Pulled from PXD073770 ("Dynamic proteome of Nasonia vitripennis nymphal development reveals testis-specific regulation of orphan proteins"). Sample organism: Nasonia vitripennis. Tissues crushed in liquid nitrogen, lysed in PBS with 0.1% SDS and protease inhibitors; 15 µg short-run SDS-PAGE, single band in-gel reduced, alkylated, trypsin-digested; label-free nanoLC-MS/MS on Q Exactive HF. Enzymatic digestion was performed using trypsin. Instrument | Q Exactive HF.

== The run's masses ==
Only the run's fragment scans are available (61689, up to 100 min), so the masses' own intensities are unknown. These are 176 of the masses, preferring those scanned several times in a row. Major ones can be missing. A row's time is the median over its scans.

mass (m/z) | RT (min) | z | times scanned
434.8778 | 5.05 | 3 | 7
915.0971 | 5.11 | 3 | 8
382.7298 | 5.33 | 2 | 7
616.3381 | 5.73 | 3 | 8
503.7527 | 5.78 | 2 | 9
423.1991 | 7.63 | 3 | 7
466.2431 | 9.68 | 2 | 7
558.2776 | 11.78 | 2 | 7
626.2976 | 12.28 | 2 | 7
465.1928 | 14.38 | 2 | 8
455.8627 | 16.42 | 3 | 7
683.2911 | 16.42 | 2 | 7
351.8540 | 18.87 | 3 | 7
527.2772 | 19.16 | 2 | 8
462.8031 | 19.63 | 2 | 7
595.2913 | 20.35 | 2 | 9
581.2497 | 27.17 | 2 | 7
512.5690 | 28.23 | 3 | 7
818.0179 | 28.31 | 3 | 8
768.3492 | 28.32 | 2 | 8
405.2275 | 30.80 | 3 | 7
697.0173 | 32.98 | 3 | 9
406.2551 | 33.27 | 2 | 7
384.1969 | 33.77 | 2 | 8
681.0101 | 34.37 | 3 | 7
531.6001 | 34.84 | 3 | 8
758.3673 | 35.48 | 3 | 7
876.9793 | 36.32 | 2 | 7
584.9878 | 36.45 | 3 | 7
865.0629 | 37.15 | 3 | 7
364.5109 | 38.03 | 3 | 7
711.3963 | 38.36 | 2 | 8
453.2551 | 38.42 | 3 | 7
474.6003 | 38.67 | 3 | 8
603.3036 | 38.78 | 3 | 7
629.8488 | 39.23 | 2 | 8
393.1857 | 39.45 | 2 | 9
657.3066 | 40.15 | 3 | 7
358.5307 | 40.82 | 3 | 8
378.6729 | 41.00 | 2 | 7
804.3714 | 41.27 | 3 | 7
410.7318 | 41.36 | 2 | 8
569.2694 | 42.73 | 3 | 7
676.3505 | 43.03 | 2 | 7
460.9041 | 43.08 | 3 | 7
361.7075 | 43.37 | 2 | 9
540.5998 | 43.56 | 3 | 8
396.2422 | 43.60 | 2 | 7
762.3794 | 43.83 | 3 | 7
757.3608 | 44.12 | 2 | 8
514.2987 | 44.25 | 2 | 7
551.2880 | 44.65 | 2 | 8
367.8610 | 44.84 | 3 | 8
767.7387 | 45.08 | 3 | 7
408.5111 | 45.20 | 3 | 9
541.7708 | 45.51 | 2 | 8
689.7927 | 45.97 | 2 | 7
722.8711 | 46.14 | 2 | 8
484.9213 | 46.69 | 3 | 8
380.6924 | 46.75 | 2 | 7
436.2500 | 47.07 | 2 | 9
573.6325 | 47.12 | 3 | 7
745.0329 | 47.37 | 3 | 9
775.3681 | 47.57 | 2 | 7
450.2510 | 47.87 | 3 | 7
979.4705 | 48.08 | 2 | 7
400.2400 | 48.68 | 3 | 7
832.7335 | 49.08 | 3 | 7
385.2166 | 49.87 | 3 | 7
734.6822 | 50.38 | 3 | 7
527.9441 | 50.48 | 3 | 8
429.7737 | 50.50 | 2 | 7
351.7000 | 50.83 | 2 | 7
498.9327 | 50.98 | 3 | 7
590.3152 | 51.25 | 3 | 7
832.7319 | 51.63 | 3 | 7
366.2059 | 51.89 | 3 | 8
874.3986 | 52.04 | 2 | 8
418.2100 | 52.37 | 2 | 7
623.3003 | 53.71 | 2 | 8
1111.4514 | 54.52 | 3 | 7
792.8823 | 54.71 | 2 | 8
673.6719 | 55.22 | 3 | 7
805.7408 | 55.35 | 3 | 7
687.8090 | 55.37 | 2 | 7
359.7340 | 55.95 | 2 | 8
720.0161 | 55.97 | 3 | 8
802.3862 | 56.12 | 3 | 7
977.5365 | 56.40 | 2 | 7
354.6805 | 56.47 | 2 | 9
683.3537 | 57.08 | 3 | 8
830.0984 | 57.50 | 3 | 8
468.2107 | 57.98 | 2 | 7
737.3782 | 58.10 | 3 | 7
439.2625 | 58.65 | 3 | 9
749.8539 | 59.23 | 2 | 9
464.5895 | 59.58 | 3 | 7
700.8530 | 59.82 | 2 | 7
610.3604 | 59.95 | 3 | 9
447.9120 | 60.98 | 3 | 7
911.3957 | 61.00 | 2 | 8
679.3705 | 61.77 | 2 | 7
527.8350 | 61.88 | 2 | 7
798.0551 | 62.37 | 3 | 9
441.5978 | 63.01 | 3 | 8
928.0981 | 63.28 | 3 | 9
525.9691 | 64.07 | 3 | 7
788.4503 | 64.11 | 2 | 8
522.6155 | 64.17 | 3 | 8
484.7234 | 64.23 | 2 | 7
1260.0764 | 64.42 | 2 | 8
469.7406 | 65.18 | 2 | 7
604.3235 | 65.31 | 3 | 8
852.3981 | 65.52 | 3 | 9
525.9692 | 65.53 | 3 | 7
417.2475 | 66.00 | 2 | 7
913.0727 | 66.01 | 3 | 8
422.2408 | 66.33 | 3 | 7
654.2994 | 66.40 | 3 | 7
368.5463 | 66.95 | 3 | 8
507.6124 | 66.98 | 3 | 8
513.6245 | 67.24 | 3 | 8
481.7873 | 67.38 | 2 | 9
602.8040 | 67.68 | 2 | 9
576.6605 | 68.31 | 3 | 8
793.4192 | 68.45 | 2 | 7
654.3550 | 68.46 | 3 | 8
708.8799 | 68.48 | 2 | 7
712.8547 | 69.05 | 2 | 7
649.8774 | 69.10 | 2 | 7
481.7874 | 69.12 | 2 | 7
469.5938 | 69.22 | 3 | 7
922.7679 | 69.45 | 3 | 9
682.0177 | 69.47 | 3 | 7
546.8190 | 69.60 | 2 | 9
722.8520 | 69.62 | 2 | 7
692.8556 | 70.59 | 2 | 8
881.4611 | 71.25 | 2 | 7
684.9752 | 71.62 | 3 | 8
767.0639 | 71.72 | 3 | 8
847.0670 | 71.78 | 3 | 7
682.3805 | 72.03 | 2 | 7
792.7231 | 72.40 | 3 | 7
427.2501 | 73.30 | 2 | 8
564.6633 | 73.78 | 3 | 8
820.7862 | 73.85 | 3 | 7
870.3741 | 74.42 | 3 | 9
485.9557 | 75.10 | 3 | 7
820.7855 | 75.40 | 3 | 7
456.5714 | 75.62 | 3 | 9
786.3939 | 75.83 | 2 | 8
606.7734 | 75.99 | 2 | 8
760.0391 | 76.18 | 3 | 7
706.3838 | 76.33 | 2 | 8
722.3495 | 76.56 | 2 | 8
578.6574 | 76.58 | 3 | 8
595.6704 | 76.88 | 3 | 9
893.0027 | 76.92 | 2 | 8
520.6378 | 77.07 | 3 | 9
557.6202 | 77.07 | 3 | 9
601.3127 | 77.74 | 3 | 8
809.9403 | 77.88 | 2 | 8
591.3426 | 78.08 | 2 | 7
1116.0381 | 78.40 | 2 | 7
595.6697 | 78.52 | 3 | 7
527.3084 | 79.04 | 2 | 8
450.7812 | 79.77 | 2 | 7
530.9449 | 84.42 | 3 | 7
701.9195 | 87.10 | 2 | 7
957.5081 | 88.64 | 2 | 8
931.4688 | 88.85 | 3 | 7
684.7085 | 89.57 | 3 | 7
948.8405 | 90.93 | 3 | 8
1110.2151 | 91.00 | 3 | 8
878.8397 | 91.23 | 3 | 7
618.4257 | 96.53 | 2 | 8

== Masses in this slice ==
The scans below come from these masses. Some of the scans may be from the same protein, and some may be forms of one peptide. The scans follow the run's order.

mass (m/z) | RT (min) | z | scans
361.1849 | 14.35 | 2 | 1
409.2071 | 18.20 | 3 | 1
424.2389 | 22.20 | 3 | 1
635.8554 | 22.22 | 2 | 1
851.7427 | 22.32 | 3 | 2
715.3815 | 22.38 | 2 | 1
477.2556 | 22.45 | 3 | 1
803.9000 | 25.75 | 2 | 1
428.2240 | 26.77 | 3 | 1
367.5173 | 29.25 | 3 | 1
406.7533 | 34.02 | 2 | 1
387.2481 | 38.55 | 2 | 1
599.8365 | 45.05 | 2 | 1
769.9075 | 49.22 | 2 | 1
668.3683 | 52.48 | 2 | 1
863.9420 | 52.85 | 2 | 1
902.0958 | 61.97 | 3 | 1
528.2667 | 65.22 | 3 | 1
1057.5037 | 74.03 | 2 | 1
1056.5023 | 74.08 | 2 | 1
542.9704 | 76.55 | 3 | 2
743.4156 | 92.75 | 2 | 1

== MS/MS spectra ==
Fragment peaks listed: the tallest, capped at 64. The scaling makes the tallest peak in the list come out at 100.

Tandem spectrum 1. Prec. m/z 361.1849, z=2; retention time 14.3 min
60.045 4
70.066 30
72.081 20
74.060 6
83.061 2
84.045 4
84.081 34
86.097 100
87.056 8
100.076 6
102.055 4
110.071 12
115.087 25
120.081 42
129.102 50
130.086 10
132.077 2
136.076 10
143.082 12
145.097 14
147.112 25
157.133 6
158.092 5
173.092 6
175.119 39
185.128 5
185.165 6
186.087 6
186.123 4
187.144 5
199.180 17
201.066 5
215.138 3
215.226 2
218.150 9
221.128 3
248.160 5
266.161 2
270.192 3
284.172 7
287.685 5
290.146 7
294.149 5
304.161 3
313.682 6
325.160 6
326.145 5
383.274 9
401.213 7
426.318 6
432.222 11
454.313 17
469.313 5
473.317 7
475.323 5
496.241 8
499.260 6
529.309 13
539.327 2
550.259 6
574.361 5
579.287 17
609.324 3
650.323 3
Peak labels: a2+ (115.087), imm F (120.081), b2+ (143.082), y1-NH3+ (158.092), y1+ (175.119), b3+ (290.146), y4+ (432.222), y5+ (579.287), y6+ (650.323)
Plausible peptides: {"AAFDAAR": "probable"}
Protein: EDR1/CTR1/ARMC3-like peptidase-like domain-containing protein (A0A7M7H3Y7)

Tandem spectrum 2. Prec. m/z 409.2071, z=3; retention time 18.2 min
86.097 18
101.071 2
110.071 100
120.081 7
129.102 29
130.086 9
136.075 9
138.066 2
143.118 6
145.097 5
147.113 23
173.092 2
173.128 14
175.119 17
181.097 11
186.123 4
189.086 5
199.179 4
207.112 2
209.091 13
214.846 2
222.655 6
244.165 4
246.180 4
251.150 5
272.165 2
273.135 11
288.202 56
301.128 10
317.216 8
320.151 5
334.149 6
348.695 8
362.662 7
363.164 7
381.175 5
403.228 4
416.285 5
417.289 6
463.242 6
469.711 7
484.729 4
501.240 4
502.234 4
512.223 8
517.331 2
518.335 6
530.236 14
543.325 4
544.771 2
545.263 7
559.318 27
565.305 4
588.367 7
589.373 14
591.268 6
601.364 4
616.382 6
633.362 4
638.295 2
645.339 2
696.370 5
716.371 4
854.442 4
Peak labels: imm L/I (86.097), imm H (110.071), imm Y (136.075), y1+ (175.119), a2+ (273.135), y2+ (288.202), b2+ (301.128), b6++ (334.149), y6++ (348.695), b7++ (362.662), y3+ (403.228), y9++ (463.242), b9++ (469.711), b5-H2O+ (512.223), b5+ (530.236), y10++ (544.771), y5+ (559.318), y6+ (696.370), y8+ (854.442)
Plausible peptides: {"HYASAHGVDLR": "secure"}
Protein: Metastasis-associated protein MTA3 (A0A7M7H3X0)
Likely interfering peptide: EPATVAVK/2 at m/z 407.74, with y1+ (147.113), y2+ (246.180), y3+ (317.216), y4+ (416.285), y5+ (517.331), y6+ (588.367)

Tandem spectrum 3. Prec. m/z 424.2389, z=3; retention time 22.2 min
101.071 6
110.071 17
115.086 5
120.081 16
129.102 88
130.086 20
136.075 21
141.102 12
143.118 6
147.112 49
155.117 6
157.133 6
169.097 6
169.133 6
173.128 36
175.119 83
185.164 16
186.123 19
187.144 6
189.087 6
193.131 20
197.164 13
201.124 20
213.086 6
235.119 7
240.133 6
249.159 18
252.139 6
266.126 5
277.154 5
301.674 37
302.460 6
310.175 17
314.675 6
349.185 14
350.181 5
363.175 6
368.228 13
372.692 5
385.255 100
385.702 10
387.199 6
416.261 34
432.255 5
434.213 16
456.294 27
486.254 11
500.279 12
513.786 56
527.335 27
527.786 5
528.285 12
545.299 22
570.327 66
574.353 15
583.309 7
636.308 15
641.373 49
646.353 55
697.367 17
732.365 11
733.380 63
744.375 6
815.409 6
Peak labels: imm Q (101.071), imm H (110.071), a2+ (141.102), b2+ (169.097), y1+ (175.119), y3++ (193.131), int AAP (240.133), int PHQ (363.175), y3-NH3+ (368.228), b7++ (372.692), y3+ (385.255), b4+ (434.213), y4+ (456.294), y5+ (527.335), y6+ (641.373), b7+ (744.375), b8+ (815.409)
Plausible peptides: {"APHQPVNAAPLR": "secure"}
Protein: Metastasis-associated protein MTA3 (A0A7M7H3X0)

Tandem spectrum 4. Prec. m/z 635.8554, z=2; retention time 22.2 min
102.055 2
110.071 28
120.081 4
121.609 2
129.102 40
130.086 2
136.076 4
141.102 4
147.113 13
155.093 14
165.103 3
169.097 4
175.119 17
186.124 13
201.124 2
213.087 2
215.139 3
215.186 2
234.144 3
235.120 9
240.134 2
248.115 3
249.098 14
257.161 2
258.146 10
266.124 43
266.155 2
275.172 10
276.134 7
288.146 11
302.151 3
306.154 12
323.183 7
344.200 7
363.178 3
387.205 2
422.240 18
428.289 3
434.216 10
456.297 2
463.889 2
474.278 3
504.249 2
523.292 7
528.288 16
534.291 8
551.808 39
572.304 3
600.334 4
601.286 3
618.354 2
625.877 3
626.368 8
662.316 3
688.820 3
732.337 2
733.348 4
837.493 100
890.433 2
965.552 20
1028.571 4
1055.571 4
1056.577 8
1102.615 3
Same neutral mass as scan 3, in a different charge state and at about the same time. Recurring here: scan 3's b2+, b4+, y1+ and y4+.
Peak labels: imm H (110.071), a2+ (141.102), b2+ (169.097), y1+ (175.119), int PH (235.120), int AAP (240.134), int HQ (266.124), b3-H2O+ (288.146), b3+ (306.154), int PHQ (363.178), b4+ (434.216), y4+ (456.297), y10++ (551.808), y11++ (600.334), y8+ (837.493), y9+ (965.552), y10+ (1102.615)
Plausible peptides: {"APHQPVNAAPLR": "secure"}
Protein: Metastasis-associated protein MTA3 (A0A7M7H3X0)

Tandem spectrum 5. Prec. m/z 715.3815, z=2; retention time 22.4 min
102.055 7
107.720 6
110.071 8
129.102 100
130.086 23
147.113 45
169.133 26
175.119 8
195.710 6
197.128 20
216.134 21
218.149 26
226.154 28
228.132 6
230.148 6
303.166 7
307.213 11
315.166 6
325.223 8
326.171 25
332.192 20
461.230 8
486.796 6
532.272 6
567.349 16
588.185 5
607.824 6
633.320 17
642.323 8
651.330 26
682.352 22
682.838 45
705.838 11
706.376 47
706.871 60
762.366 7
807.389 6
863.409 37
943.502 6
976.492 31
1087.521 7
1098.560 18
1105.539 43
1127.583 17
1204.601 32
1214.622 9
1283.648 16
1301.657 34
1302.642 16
Peak labels: imm E (102.055), y1-H2O+ (129.102), y1-NH3+ (130.086), y1+ (147.113), int PV-CO (169.133), int PV (197.128), y2+ (218.149), b2+ (226.154), b3-H2O+ (307.213), y3-NH3+ (315.166), b3+ (325.223), int PVE (326.171), y3+ (332.192), y4+ (461.230), y5+ (532.272), b5+ (567.349), y6+ (633.320), b12++ (642.323), y12++ (651.330), precursor-H2O++ (706.376), precursor-NH3++ (706.871), y7+ (762.366), y8+ (863.409), y9+ (976.492), y10-H2O+ (1087.521), b10+ (1098.560), y10+ (1105.539), y11+ (1204.601), b12+ (1283.648), y12+ (1301.657)
Plausible peptides: {"KPVELTETAENAK": "secure"}
Protein: Cuticle protein 6 (A0A7M7HEC3)

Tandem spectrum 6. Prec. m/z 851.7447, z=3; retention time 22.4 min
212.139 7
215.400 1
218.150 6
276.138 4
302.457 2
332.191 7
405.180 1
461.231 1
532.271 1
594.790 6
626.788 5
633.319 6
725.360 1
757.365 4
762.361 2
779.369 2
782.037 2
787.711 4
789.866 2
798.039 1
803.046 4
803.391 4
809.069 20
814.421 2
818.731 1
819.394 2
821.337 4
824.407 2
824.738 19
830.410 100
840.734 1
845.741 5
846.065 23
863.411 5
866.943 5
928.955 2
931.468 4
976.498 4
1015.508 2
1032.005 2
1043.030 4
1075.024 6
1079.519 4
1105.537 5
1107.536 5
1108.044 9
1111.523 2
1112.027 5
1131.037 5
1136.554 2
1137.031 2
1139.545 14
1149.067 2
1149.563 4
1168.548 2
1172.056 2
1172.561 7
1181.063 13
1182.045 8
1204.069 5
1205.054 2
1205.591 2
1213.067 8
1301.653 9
Compared with scan 5, the neutral mass is about 1123.46 Da heavier. Recurring here: scan 5's y4+, y5+, y6+, y7+, y8+, y9+, y10+ and y12+. Moved by the same mass, divided by the ion's charge: that scan's b12++ to 1204.069 (b21++ here), y12++ to 1213.067 (y21++ here).
Peak labels: b2-CH4SO+ (212.139), y2+ (218.150), b2+ (276.138), y3+ (332.191), b3+ (405.180), y4+ (461.231), y5+ (532.271), b10++ (626.788), y6+ (633.319), y7+ (762.361), b7+ (821.337), precursor-CH4SO+++ (830.410), precursor-H2O+++ (845.741), precursor-NH3+++ (846.065), y8+ (863.411), y15++ (866.943), y16++ (931.468), y9+ (976.498), y19-CH4SO++ (1043.030), y19++ (1075.024), y10+ (1105.537), b19++ (1111.523), b19++ isotope (1112.027), y20-NH3++ (1131.037), y20++ (1139.545), b20++ (1168.548), y21-CH4SO++ (1181.063), b21++ (1204.069), y21++ (1213.067), y12+ (1301.653)
Plausible peptides: {"KM(+15.99)ESAEEM(+15.99)RKPVELTETAENAK": "secure"}
Protein: Cuticle protein 6 (A0A7M7HEC3)

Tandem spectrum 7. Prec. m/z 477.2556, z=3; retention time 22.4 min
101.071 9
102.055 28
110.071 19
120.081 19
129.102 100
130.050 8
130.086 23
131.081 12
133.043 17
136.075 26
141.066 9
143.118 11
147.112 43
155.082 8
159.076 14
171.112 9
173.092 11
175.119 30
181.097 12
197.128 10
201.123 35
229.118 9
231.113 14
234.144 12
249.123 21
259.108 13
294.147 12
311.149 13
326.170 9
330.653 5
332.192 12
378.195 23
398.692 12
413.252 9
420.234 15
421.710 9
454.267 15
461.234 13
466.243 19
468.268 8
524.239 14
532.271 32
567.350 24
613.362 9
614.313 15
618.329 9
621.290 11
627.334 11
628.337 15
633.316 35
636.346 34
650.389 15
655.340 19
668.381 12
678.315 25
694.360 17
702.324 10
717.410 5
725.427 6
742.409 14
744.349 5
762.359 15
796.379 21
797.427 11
The same neutral mass as scan 5, in a different charge state and at about the same time. Shared peaks include scan 5's b5+, y1+, y3+, y4+, y5+, y6+ and y7+.
Peak labels: imm E (102.055), y1-H2O+ (129.102), y1-NH3+ (130.086), y1+ (147.112), y2-NH3+ (201.123), int PVE (326.170), y3+ (332.192), b4+ (454.267), y4+ (461.234), y5+ (532.271), b5+ (567.350), y6+ (633.316), b6-H2O+ (650.389), y7-H2O+ (744.349), y7+ (762.359)
Plausible peptides: {"KPVELTETAENAK": "secure"}
Protein: Cuticle protein 6 (A0A7M7HEC3)

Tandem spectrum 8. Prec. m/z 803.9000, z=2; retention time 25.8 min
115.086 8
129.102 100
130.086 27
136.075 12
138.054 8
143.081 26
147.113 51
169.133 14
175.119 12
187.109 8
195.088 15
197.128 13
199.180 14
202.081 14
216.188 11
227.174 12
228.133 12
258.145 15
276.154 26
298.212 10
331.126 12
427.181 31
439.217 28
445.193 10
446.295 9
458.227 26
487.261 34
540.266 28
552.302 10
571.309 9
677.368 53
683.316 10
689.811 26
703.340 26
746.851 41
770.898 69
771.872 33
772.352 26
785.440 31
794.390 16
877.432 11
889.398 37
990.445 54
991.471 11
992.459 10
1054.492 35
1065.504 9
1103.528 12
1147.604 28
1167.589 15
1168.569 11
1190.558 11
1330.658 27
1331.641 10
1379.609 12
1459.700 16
Peak labels: y1-H2O+ (129.102), y1-NH3+ (130.086), imm Y (136.075), y1+ (147.113), b2+ (202.081), y2-H2O+ (258.145), y2+ (276.154), b3+ (331.126), y3+ (439.217), y4+ (552.302), precursor-H2O++ (794.390), b9+ (1054.492), y9+ (1147.604), b10+ (1167.589), b11+ (1330.658), b12+ (1459.700)
Plausible peptides: {"SNEQPNRVEIYEK picked at isotope +1": "secure"}
Protein: Cytoplasmic FMR1-interacting protein (A0A7M7T8U5)

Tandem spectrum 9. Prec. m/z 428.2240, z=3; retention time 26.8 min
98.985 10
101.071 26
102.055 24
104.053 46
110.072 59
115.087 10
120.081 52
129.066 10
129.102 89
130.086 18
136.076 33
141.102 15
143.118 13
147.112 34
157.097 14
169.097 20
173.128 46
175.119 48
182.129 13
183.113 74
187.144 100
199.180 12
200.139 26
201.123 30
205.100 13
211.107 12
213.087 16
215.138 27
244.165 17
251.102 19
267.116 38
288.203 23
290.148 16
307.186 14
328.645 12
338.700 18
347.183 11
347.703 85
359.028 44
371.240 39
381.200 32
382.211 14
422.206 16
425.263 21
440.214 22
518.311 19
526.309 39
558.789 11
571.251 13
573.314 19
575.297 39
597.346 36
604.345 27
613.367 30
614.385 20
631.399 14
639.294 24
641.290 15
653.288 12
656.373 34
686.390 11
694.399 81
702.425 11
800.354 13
Peak labels: a1+ (101.071), imm E (102.055), imm M (104.053), imm H (110.072), y1+ (175.119), a2+ (200.139), b2-NH3+ (211.107), y2+ (288.203), y6-H2O++ (338.700), y6++ (347.703), y3+ (425.263), b4-H2O+ (440.214), y4+ (526.309), b5-H2O+ (571.251), y5+ (597.346), y6+ (694.399)
Plausible peptides: {"QVETMPATHIR": "secure"}
Protein: Metastasis-associated protein MTA3 (A0A7M7H3X0)

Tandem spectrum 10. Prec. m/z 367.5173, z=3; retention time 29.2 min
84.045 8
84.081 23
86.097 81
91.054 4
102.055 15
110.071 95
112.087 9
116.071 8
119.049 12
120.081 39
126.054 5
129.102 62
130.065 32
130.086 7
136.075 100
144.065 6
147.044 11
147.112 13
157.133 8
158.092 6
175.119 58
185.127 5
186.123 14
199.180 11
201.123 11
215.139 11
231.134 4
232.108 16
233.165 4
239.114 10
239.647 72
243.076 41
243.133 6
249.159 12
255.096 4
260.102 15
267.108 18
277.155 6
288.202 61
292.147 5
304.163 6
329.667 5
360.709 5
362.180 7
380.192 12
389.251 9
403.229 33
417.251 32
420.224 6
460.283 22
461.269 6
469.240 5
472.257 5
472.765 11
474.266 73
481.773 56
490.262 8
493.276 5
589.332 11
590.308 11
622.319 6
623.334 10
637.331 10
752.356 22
Peak labels: imm K-NH3 (84.081), imm L/I (86.097), imm R-NH3 (112.087), imm F (120.081), imm Y (136.075), y1-NH3+ (158.092), y1+ (175.119), y2+ (288.202), y3+ (403.229), y8++ (469.240), y4+ (490.262), y5+ (637.331), y6+ (752.356)
Plausible peptides: {"YGKDFSDIR": "secure"}
Protein: Metastasis-associated protein MTA3 (A0A7M7H3X0)

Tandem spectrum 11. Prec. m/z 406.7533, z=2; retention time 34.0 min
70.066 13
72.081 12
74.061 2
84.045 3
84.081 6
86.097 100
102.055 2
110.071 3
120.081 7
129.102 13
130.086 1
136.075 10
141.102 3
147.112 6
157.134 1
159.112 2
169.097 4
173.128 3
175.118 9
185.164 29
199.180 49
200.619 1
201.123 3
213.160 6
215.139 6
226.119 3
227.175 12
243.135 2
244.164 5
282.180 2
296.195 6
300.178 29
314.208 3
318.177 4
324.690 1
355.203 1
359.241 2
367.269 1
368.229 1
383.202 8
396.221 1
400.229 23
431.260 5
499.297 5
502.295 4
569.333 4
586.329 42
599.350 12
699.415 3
Peak labels: imm P (70.066), imm V (72.081), imm Q-NH3 (84.045), imm L/I (86.097), int LS-CO (173.128), y1+ (175.118), a2+ (199.180), int LS (201.123), int PQ (226.119), b2+ (227.175), b3-H2O+ (296.195), b3+ (314.208), y3-NH3+ (383.202), y3+ (400.229), y4+ (499.297), y5+ (586.329), y6+ (699.415)
Plausible peptides: {"LLSVPQR": "probable"}
Protein: Metastasis-associated protein MTA3 (A0A7M7H3X0)
Likely interfering peptide: VIPALNGK/2 at m/z 406.25, with y1+ (147.112), b2+ (213.160), y3+ (318.177), y4+ (431.260), y5+ (502.295), y6+ (599.350)

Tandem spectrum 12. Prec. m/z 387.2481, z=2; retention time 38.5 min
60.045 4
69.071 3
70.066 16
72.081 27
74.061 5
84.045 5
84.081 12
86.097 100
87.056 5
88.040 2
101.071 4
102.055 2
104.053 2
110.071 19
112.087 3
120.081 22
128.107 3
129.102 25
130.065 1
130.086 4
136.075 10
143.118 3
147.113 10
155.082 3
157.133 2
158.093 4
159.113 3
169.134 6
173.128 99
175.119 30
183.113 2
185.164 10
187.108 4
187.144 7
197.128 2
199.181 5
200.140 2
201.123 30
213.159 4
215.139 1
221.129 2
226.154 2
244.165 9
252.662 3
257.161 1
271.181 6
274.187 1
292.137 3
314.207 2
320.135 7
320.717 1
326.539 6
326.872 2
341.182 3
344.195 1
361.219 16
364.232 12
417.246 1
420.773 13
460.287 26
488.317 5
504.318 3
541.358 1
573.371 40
Peak labels: a1+ (60.045), imm V (72.081), imm L/I (86.097), imm R-NH3 (112.087), y1-NH3+ (158.093), int VS-CO (159.113), a2+ (173.128), y1+ (175.119), b2-H2O+ (183.113), int IV-CO (185.164), int VS (187.108), b2+ (201.123), int IV (213.159), y2-NH3+ (257.161), y2+ (274.187), b3+ (314.207), y3-NH3+ (344.195), y3+ (361.219), y4+ (460.287), y5+ (573.371)
Plausible peptides: {"SIIVSVR": "secure"}
Protein: Cytoplasmic FMR1-interacting protein (A0A7M7T8U5)

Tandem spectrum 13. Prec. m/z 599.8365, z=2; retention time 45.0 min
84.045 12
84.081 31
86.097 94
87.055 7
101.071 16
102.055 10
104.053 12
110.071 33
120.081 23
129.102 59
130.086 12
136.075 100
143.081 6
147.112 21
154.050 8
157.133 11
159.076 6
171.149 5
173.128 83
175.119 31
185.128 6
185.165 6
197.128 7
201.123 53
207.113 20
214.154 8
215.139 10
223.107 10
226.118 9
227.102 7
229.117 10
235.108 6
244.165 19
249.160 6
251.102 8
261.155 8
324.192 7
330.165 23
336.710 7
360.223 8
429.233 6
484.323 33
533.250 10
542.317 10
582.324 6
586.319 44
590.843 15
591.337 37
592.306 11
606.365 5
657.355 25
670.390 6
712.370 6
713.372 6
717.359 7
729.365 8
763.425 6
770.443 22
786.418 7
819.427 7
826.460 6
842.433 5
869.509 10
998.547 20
Peak labels: imm E-H2O (84.045), imm K-NH3 (84.081), imm L/I (86.097), imm N (87.055), imm E (102.055), y1-H2O+ (129.102), y1-NH3+ (130.086), y1+ (147.112), a2+ (173.128), b2+ (201.123), y2+ (261.155), b3+ (330.165), y3+ (360.223), b4+ (429.233), b5+ (542.317), y5+ (586.319), y6+ (657.355), y7+ (770.443), y8+ (869.509), y9+ (998.547)
Plausible peptides: {"TVEVLAPEVNK": "secure"}
Protein: Cytoplasmic FMR1-interacting protein (A0A7M7T8U5)

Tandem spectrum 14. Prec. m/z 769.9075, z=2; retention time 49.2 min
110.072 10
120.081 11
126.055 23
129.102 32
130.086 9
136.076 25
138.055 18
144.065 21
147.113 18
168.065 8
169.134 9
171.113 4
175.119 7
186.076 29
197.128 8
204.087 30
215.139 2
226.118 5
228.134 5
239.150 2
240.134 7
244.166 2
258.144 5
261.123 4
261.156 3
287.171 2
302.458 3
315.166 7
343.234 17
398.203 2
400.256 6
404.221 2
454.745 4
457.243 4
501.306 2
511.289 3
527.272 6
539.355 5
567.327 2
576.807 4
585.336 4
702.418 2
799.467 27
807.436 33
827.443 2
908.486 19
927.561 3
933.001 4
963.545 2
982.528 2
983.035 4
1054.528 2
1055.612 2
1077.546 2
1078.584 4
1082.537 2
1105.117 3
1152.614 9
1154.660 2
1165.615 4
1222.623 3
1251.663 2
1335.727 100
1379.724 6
Peak labels: imm Y (136.076), HexNAc fragment oxonium (138.055), HexNAc fragment oxonium (144.065), HexNAc-2H2O oxonium (168.065), b2+ (171.113), y1+ (175.119), HexNAc-H2O oxonium (186.076), int IT-H2O (197.128), HexNAc oxonium (204.087), int IT (215.139), b3-H2O+ (240.134), b3+ (258.144), a4+ (287.171), b4+ (315.166), y7++ (404.221), y8++ (454.745), y9++ (511.289), y7+ (807.436), y8+ (908.486), y10+ (1078.584), y11+ (1165.615), Y0+ (1335.727)
Plausible peptides: {"IGSGITPAYTSLR + O-linked sugar of composition HexNAc1 (+203.079 Da) (site open)": "probable"}
Protein: Cuticle protein 6 (A0A7M7HEC3)

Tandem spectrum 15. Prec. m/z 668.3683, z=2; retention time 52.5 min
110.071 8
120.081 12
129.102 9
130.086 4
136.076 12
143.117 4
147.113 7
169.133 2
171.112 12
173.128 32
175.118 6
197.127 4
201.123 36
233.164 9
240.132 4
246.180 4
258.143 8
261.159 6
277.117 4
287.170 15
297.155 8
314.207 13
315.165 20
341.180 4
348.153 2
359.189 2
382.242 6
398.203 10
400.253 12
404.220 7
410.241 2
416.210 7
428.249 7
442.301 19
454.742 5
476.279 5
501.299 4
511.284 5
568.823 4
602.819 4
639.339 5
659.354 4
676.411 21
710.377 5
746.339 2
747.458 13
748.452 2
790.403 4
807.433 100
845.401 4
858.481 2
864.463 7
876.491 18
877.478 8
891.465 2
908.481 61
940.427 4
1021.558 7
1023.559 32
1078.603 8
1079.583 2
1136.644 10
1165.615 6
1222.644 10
Peak labels: imm Y (136.076), a2+ (143.117), b2+ (171.112), y1+ (175.118), b3-H2O+ (240.132), b3+ (258.143), a4+ (287.170), b4-H2O+ (297.155), b4+ (315.165), int SGIT (359.189), a5+ (400.253), y7++ (404.220), b5-H2O+ (410.241), b5+ (428.249), y8++ (454.742), y4+ (476.279), y9++ (511.284), y12-H2O++ (602.819), y5+ (639.339), precursor-H2O++ (659.354), y6+ (710.377), y7-NH3+ (790.403), y7+ (807.433), y8-NH3+ (891.465), y8+ (908.481), y9+ (1021.558), y11+ (1165.615), y12+ (1222.644)
Plausible peptides: {"IGSGITPAYTSLR": "secure"}
Protein: Cuticle protein 6 (A0A7M7HEC3)
Likely interfering peptide: SIIFEAPHPVVK/2 at m/z 668.88, with y1+ (147.113), b2+ (201.123), y2+ (246.180), b3+ (314.207), y4+ (442.301), y6+ (676.411), y8+ (876.491), y9+ (1023.559), y10+ (1136.644)

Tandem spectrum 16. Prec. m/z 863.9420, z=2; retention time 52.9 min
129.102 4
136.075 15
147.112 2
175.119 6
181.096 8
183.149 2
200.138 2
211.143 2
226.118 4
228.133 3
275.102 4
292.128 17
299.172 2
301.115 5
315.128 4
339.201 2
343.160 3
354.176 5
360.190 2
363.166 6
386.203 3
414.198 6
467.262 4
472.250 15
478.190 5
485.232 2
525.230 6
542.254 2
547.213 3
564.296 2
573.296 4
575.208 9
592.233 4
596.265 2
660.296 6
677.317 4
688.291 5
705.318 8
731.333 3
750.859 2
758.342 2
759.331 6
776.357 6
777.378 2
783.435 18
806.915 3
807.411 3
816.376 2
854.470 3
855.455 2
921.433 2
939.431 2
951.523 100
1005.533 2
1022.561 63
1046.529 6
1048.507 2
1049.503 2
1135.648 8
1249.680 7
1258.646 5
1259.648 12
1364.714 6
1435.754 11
Peak labels: imm Y (136.075), y1+ (175.119), int PL-CO (183.149), int NI-CO (200.138), int PL (211.143), int NI (228.133), b2-NH3+ (275.102), b2+ (292.128), int NIA (299.172), int ADN (301.115), int QAD (315.128), int DNI (343.160), b3+ (363.166), int ADNI (414.198), y9-H2O++ (467.262), y4+ (472.250), b4+ (478.190), y5+ (573.296), b5-NH3+ (575.208), b5+ (592.233), b6-NH3+ (688.291), b6+ (705.318), b7-H2O+ (758.342), b7-NH3+ (759.331), b7+ (776.357), y7+ (783.435), y8+ (854.470), y9+ (951.523), y10-NH3+ (1005.533), y10+ (1022.561), y11+ (1135.648), y12+ (1249.680), y13+ (1364.714), y14+ (1435.754)
Plausible peptides: {"YQADNIAPAPLTPAER": "secure"}
Protein: Metastasis-associated protein MTA3 (A0A7M7H3X0)

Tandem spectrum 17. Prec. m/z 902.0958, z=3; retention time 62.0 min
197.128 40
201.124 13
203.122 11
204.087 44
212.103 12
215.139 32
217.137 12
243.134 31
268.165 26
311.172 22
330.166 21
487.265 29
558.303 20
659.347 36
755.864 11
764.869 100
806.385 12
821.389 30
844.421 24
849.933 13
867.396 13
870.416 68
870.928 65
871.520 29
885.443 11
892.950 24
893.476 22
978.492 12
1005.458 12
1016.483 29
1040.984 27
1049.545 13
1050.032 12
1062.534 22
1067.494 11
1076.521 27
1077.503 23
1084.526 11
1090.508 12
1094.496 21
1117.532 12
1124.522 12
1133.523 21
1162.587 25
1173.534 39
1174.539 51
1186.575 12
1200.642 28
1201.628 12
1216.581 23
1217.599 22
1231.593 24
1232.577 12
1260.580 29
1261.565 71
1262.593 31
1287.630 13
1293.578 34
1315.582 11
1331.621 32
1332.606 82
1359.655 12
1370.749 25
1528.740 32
Peak labels: nothing assigned
Plausible peptides: not identified

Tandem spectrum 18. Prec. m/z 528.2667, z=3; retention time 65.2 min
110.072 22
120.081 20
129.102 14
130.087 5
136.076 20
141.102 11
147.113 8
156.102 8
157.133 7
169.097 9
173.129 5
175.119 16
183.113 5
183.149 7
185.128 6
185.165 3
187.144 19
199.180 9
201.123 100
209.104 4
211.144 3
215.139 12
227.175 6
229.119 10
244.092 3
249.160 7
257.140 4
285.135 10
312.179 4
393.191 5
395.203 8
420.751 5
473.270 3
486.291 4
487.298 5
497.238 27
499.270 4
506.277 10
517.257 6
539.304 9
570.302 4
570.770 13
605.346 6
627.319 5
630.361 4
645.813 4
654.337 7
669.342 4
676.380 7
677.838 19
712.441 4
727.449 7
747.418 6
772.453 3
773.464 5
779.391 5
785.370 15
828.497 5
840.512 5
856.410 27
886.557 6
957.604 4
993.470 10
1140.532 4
Peak labels: imm H (110.072), imm F (120.081), y1+ (175.119), int IT-CO (187.144), a2+ (201.123), int HA (209.104), int IT (215.139), b2+ (229.119), int FH-CO (257.140), int FH (285.135), y2+ (312.179), y6++ (393.191), y8++ (497.238), int TLFH (499.270), y4+ (539.304), y9++ (570.770), y10++ (627.319), y5+ (654.337), y11++ (677.838), y6+ (785.370), y7+ (856.410), y8+ (993.470), y9+ (1140.532)
Plausible peptides: {"DITLFHAMDNLHR": "secure"}
Protein: Metastasis-associated protein MTA3 (A0A7M7H3X0)

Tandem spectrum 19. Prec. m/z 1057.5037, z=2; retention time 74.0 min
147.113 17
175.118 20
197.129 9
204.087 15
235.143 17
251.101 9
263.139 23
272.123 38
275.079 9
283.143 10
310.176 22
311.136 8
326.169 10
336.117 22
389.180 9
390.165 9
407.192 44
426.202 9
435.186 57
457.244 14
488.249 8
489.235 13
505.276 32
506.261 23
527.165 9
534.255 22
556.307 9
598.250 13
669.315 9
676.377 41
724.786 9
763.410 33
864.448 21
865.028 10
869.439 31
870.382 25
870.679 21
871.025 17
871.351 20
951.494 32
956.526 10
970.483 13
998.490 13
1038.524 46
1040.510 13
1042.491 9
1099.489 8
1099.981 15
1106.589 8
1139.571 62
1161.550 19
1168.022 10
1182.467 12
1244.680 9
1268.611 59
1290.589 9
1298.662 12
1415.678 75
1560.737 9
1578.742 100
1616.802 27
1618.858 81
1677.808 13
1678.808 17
Peak labels: y1+ (175.118), int YV-CO (235.143), int YV (263.139), b3+ (272.123), int YF-CO (283.143), int YF (311.136), int GDY (336.117), int PYQ (389.180), a4+ (407.192), int YVY (426.202), b4+ (435.186), a5+ (506.261), b5+ (534.255), y5+ (676.377), y6+ (763.410), y7+ (864.448), y8+ (951.494), y9+ (1038.524), y10+ (1139.571), y11+ (1268.611), y12+ (1415.678), y13-H2O+ (1560.737), y13+ (1578.742), y14+ (1677.808), y14+ isotope (1678.808)
Plausible peptides: {"VGDYVYFETSSTSPYQIR picked at isotope +2": "secure"}
Protein: Metastasis-associated protein MTA3 (A0A7M7H3X0)

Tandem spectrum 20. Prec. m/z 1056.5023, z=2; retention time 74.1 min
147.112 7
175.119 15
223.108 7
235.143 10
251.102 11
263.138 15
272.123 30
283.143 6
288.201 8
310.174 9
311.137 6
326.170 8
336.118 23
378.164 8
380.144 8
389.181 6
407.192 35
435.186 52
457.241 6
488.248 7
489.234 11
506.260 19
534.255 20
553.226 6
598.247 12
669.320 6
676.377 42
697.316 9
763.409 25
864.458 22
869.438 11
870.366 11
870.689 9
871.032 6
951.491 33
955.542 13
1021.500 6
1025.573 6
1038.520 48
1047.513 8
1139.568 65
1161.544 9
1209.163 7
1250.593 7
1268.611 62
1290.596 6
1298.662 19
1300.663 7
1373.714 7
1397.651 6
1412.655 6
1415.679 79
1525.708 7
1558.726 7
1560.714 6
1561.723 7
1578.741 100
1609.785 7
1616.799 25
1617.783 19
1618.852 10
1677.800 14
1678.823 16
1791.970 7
Peak labels: y1+ (175.119), int YV-CO (235.143), int YV (263.138), b3+ (272.123), int YF-CO (283.143), y2+ (288.201), int YF (311.137), int GDY (336.118), int DYV (378.164), int PYQ (389.181), a4+ (407.192), b4+ (435.186), a5+ (506.260), b5+ (534.255), a6+ (669.320), y5+ (676.377), b6+ (697.316), y6+ (763.409), y7+ (864.458), y8+ (951.491), y9-NH3+ (1021.500), y9+ (1038.520), y10+ (1139.568), y11-H2O+ (1250.593), y11+ (1268.611), y12+ (1415.679), y13-NH3+ (1561.723), y13+ (1578.741), y14+ (1677.800)
Plausible peptides: {"VGDYVYFETSSTSPYQIR": "secure"}
Protein: Metastasis-associated protein MTA3 (A0A7M7H3X0)

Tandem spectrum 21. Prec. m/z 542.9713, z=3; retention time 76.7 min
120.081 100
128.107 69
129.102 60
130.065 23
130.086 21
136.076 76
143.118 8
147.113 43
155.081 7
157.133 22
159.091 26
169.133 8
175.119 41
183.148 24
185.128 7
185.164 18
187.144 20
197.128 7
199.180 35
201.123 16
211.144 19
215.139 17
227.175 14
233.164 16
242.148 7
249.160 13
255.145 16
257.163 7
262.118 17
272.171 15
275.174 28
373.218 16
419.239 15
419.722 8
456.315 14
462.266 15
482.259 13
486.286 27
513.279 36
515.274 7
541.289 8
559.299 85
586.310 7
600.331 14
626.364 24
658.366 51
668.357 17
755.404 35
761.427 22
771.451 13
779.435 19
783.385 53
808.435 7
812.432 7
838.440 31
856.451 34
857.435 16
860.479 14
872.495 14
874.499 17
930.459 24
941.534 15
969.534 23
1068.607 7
Peak labels: imm W (159.091), y1+ (175.119), y2-NH3+ (255.145), y2+ (272.171), y3+ (373.218), b7-H2O++ (419.722), b4+ (513.279), y4-H2O+ (541.289), y4+ (559.299), b5+ (626.364), y5+ (658.366), b6+ (755.404), y6+ (771.451), b7-H2O+ (838.440), b7+ (856.451), y7+ (872.495), a8+ (941.534), b8+ (969.534), b9+ (1068.607)
Plausible peptides: {"RLQDLETLVWTPR": "secure"}
Protein: Metastasis-associated protein MTA3 (A0A7M7H3X0)

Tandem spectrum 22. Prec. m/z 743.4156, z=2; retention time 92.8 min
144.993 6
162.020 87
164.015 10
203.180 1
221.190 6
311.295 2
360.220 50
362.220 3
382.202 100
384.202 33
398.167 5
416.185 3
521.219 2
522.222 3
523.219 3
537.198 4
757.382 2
Peak labels: nothing assigned
Plausible peptides: unassigned

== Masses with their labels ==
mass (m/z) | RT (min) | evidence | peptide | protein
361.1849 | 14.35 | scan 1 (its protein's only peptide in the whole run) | AAFDAAR | EDR1/CTR1/ARMC3-like peptidase-like domain-containing protein (A0A7M7H3Y7) (rests on one peptide)
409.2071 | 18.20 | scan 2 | HYASAHGVDLR | Metastasis-associated protein MTA3 (A0A7M7H3X0)
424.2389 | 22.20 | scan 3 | APHQPVNAAPLR | Metastasis-associated protein MTA3 (A0A7M7H3X0)
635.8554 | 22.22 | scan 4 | APHQPVNAAPLR | Metastasis-associated protein MTA3 (A0A7M7H3X0)
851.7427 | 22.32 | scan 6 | KM(+15.99)ESAEEM(+15.99)RKPVELTETAENAK | Cuticle protein 6 (A0A7M7HEC3)
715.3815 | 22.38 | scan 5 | KPVELTETAENAK | Cuticle protein 6 (A0A7M7HEC3)
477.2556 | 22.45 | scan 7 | KPVELTETAENAK | Cuticle protein 6 (A0A7M7HEC3)
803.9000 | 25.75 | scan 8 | SNEQPNRVEIYEK picked at isotope +1 | Cytoplasmic FMR1-interacting protein (A0A7M7T8U5)
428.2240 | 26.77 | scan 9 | QVETMPATHIR | Metastasis-associated protein MTA3 (A0A7M7H3X0)
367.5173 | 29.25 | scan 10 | YGKDFSDIR | Metastasis-associated protein MTA3 (A0A7M7H3X0)
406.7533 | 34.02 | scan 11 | LLSVPQR | Metastasis-associated protein MTA3 (A0A7M7H3X0)
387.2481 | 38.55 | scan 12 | SIIVSVR | Cytoplasmic FMR1-interacting protein (A0A7M7T8U5)
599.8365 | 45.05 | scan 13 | TVEVLAPEVNK | Cytoplasmic FMR1-interacting protein (A0A7M7T8U5)
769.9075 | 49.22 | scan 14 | IGSGITPAYTSLR, carrying O-linked sugar of composition HexNAc1 (+203.079 Da) at an undetermined site | Cuticle protein 6 (A0A7M7HEC3)
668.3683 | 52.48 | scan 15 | IGSGITPAYTSLR | Cuticle protein 6 (A0A7M7HEC3)
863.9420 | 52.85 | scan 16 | YQADNIAPAPLTPAER | Metastasis-associated protein MTA3 (A0A7M7H3X0)
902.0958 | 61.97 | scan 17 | unknown | -
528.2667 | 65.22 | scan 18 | DITLFHAMDNLHR | Metastasis-associated protein MTA3 (A0A7M7H3X0)
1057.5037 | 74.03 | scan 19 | VGDYVYFETSSTSPYQIR picked at isotope +2 | Metastasis-associated protein MTA3 (A0A7M7H3X0)
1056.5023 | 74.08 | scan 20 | VGDYVYFETSSTSPYQIR | Metastasis-associated protein MTA3 (A0A7M7H3X0)
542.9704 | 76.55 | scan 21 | RLQDLETLVWTPR | Metastasis-associated protein MTA3 (A0A7M7H3X0)
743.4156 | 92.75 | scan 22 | unknown | -

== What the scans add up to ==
- Scans 2, 3, 4, 9, 10, 11, 16, 18, 19, 20 and 21: 9 peptides of Metastasis-associated protein MTA3 (A0A7M7H3X0). These scans cover residues 37-54, 210-220, 270-285, 291-303, 349-361, 404-412, 615-625, 688-699 and 947-953 of its 965 residues.
- Scans 5, 6, 7, 14 and 15: 3 peptides of Cuticle protein 6 (A0A7M7HEC3). These scans cover residues 310-344 of its 483 residues.
- Scans 8, 12 and 13: 3 peptides of Cytoplasmic FMR1-interacting protein (A0A7M7T8U5). These scans cover residues 99-122 and 506-512 of its 1291 residues.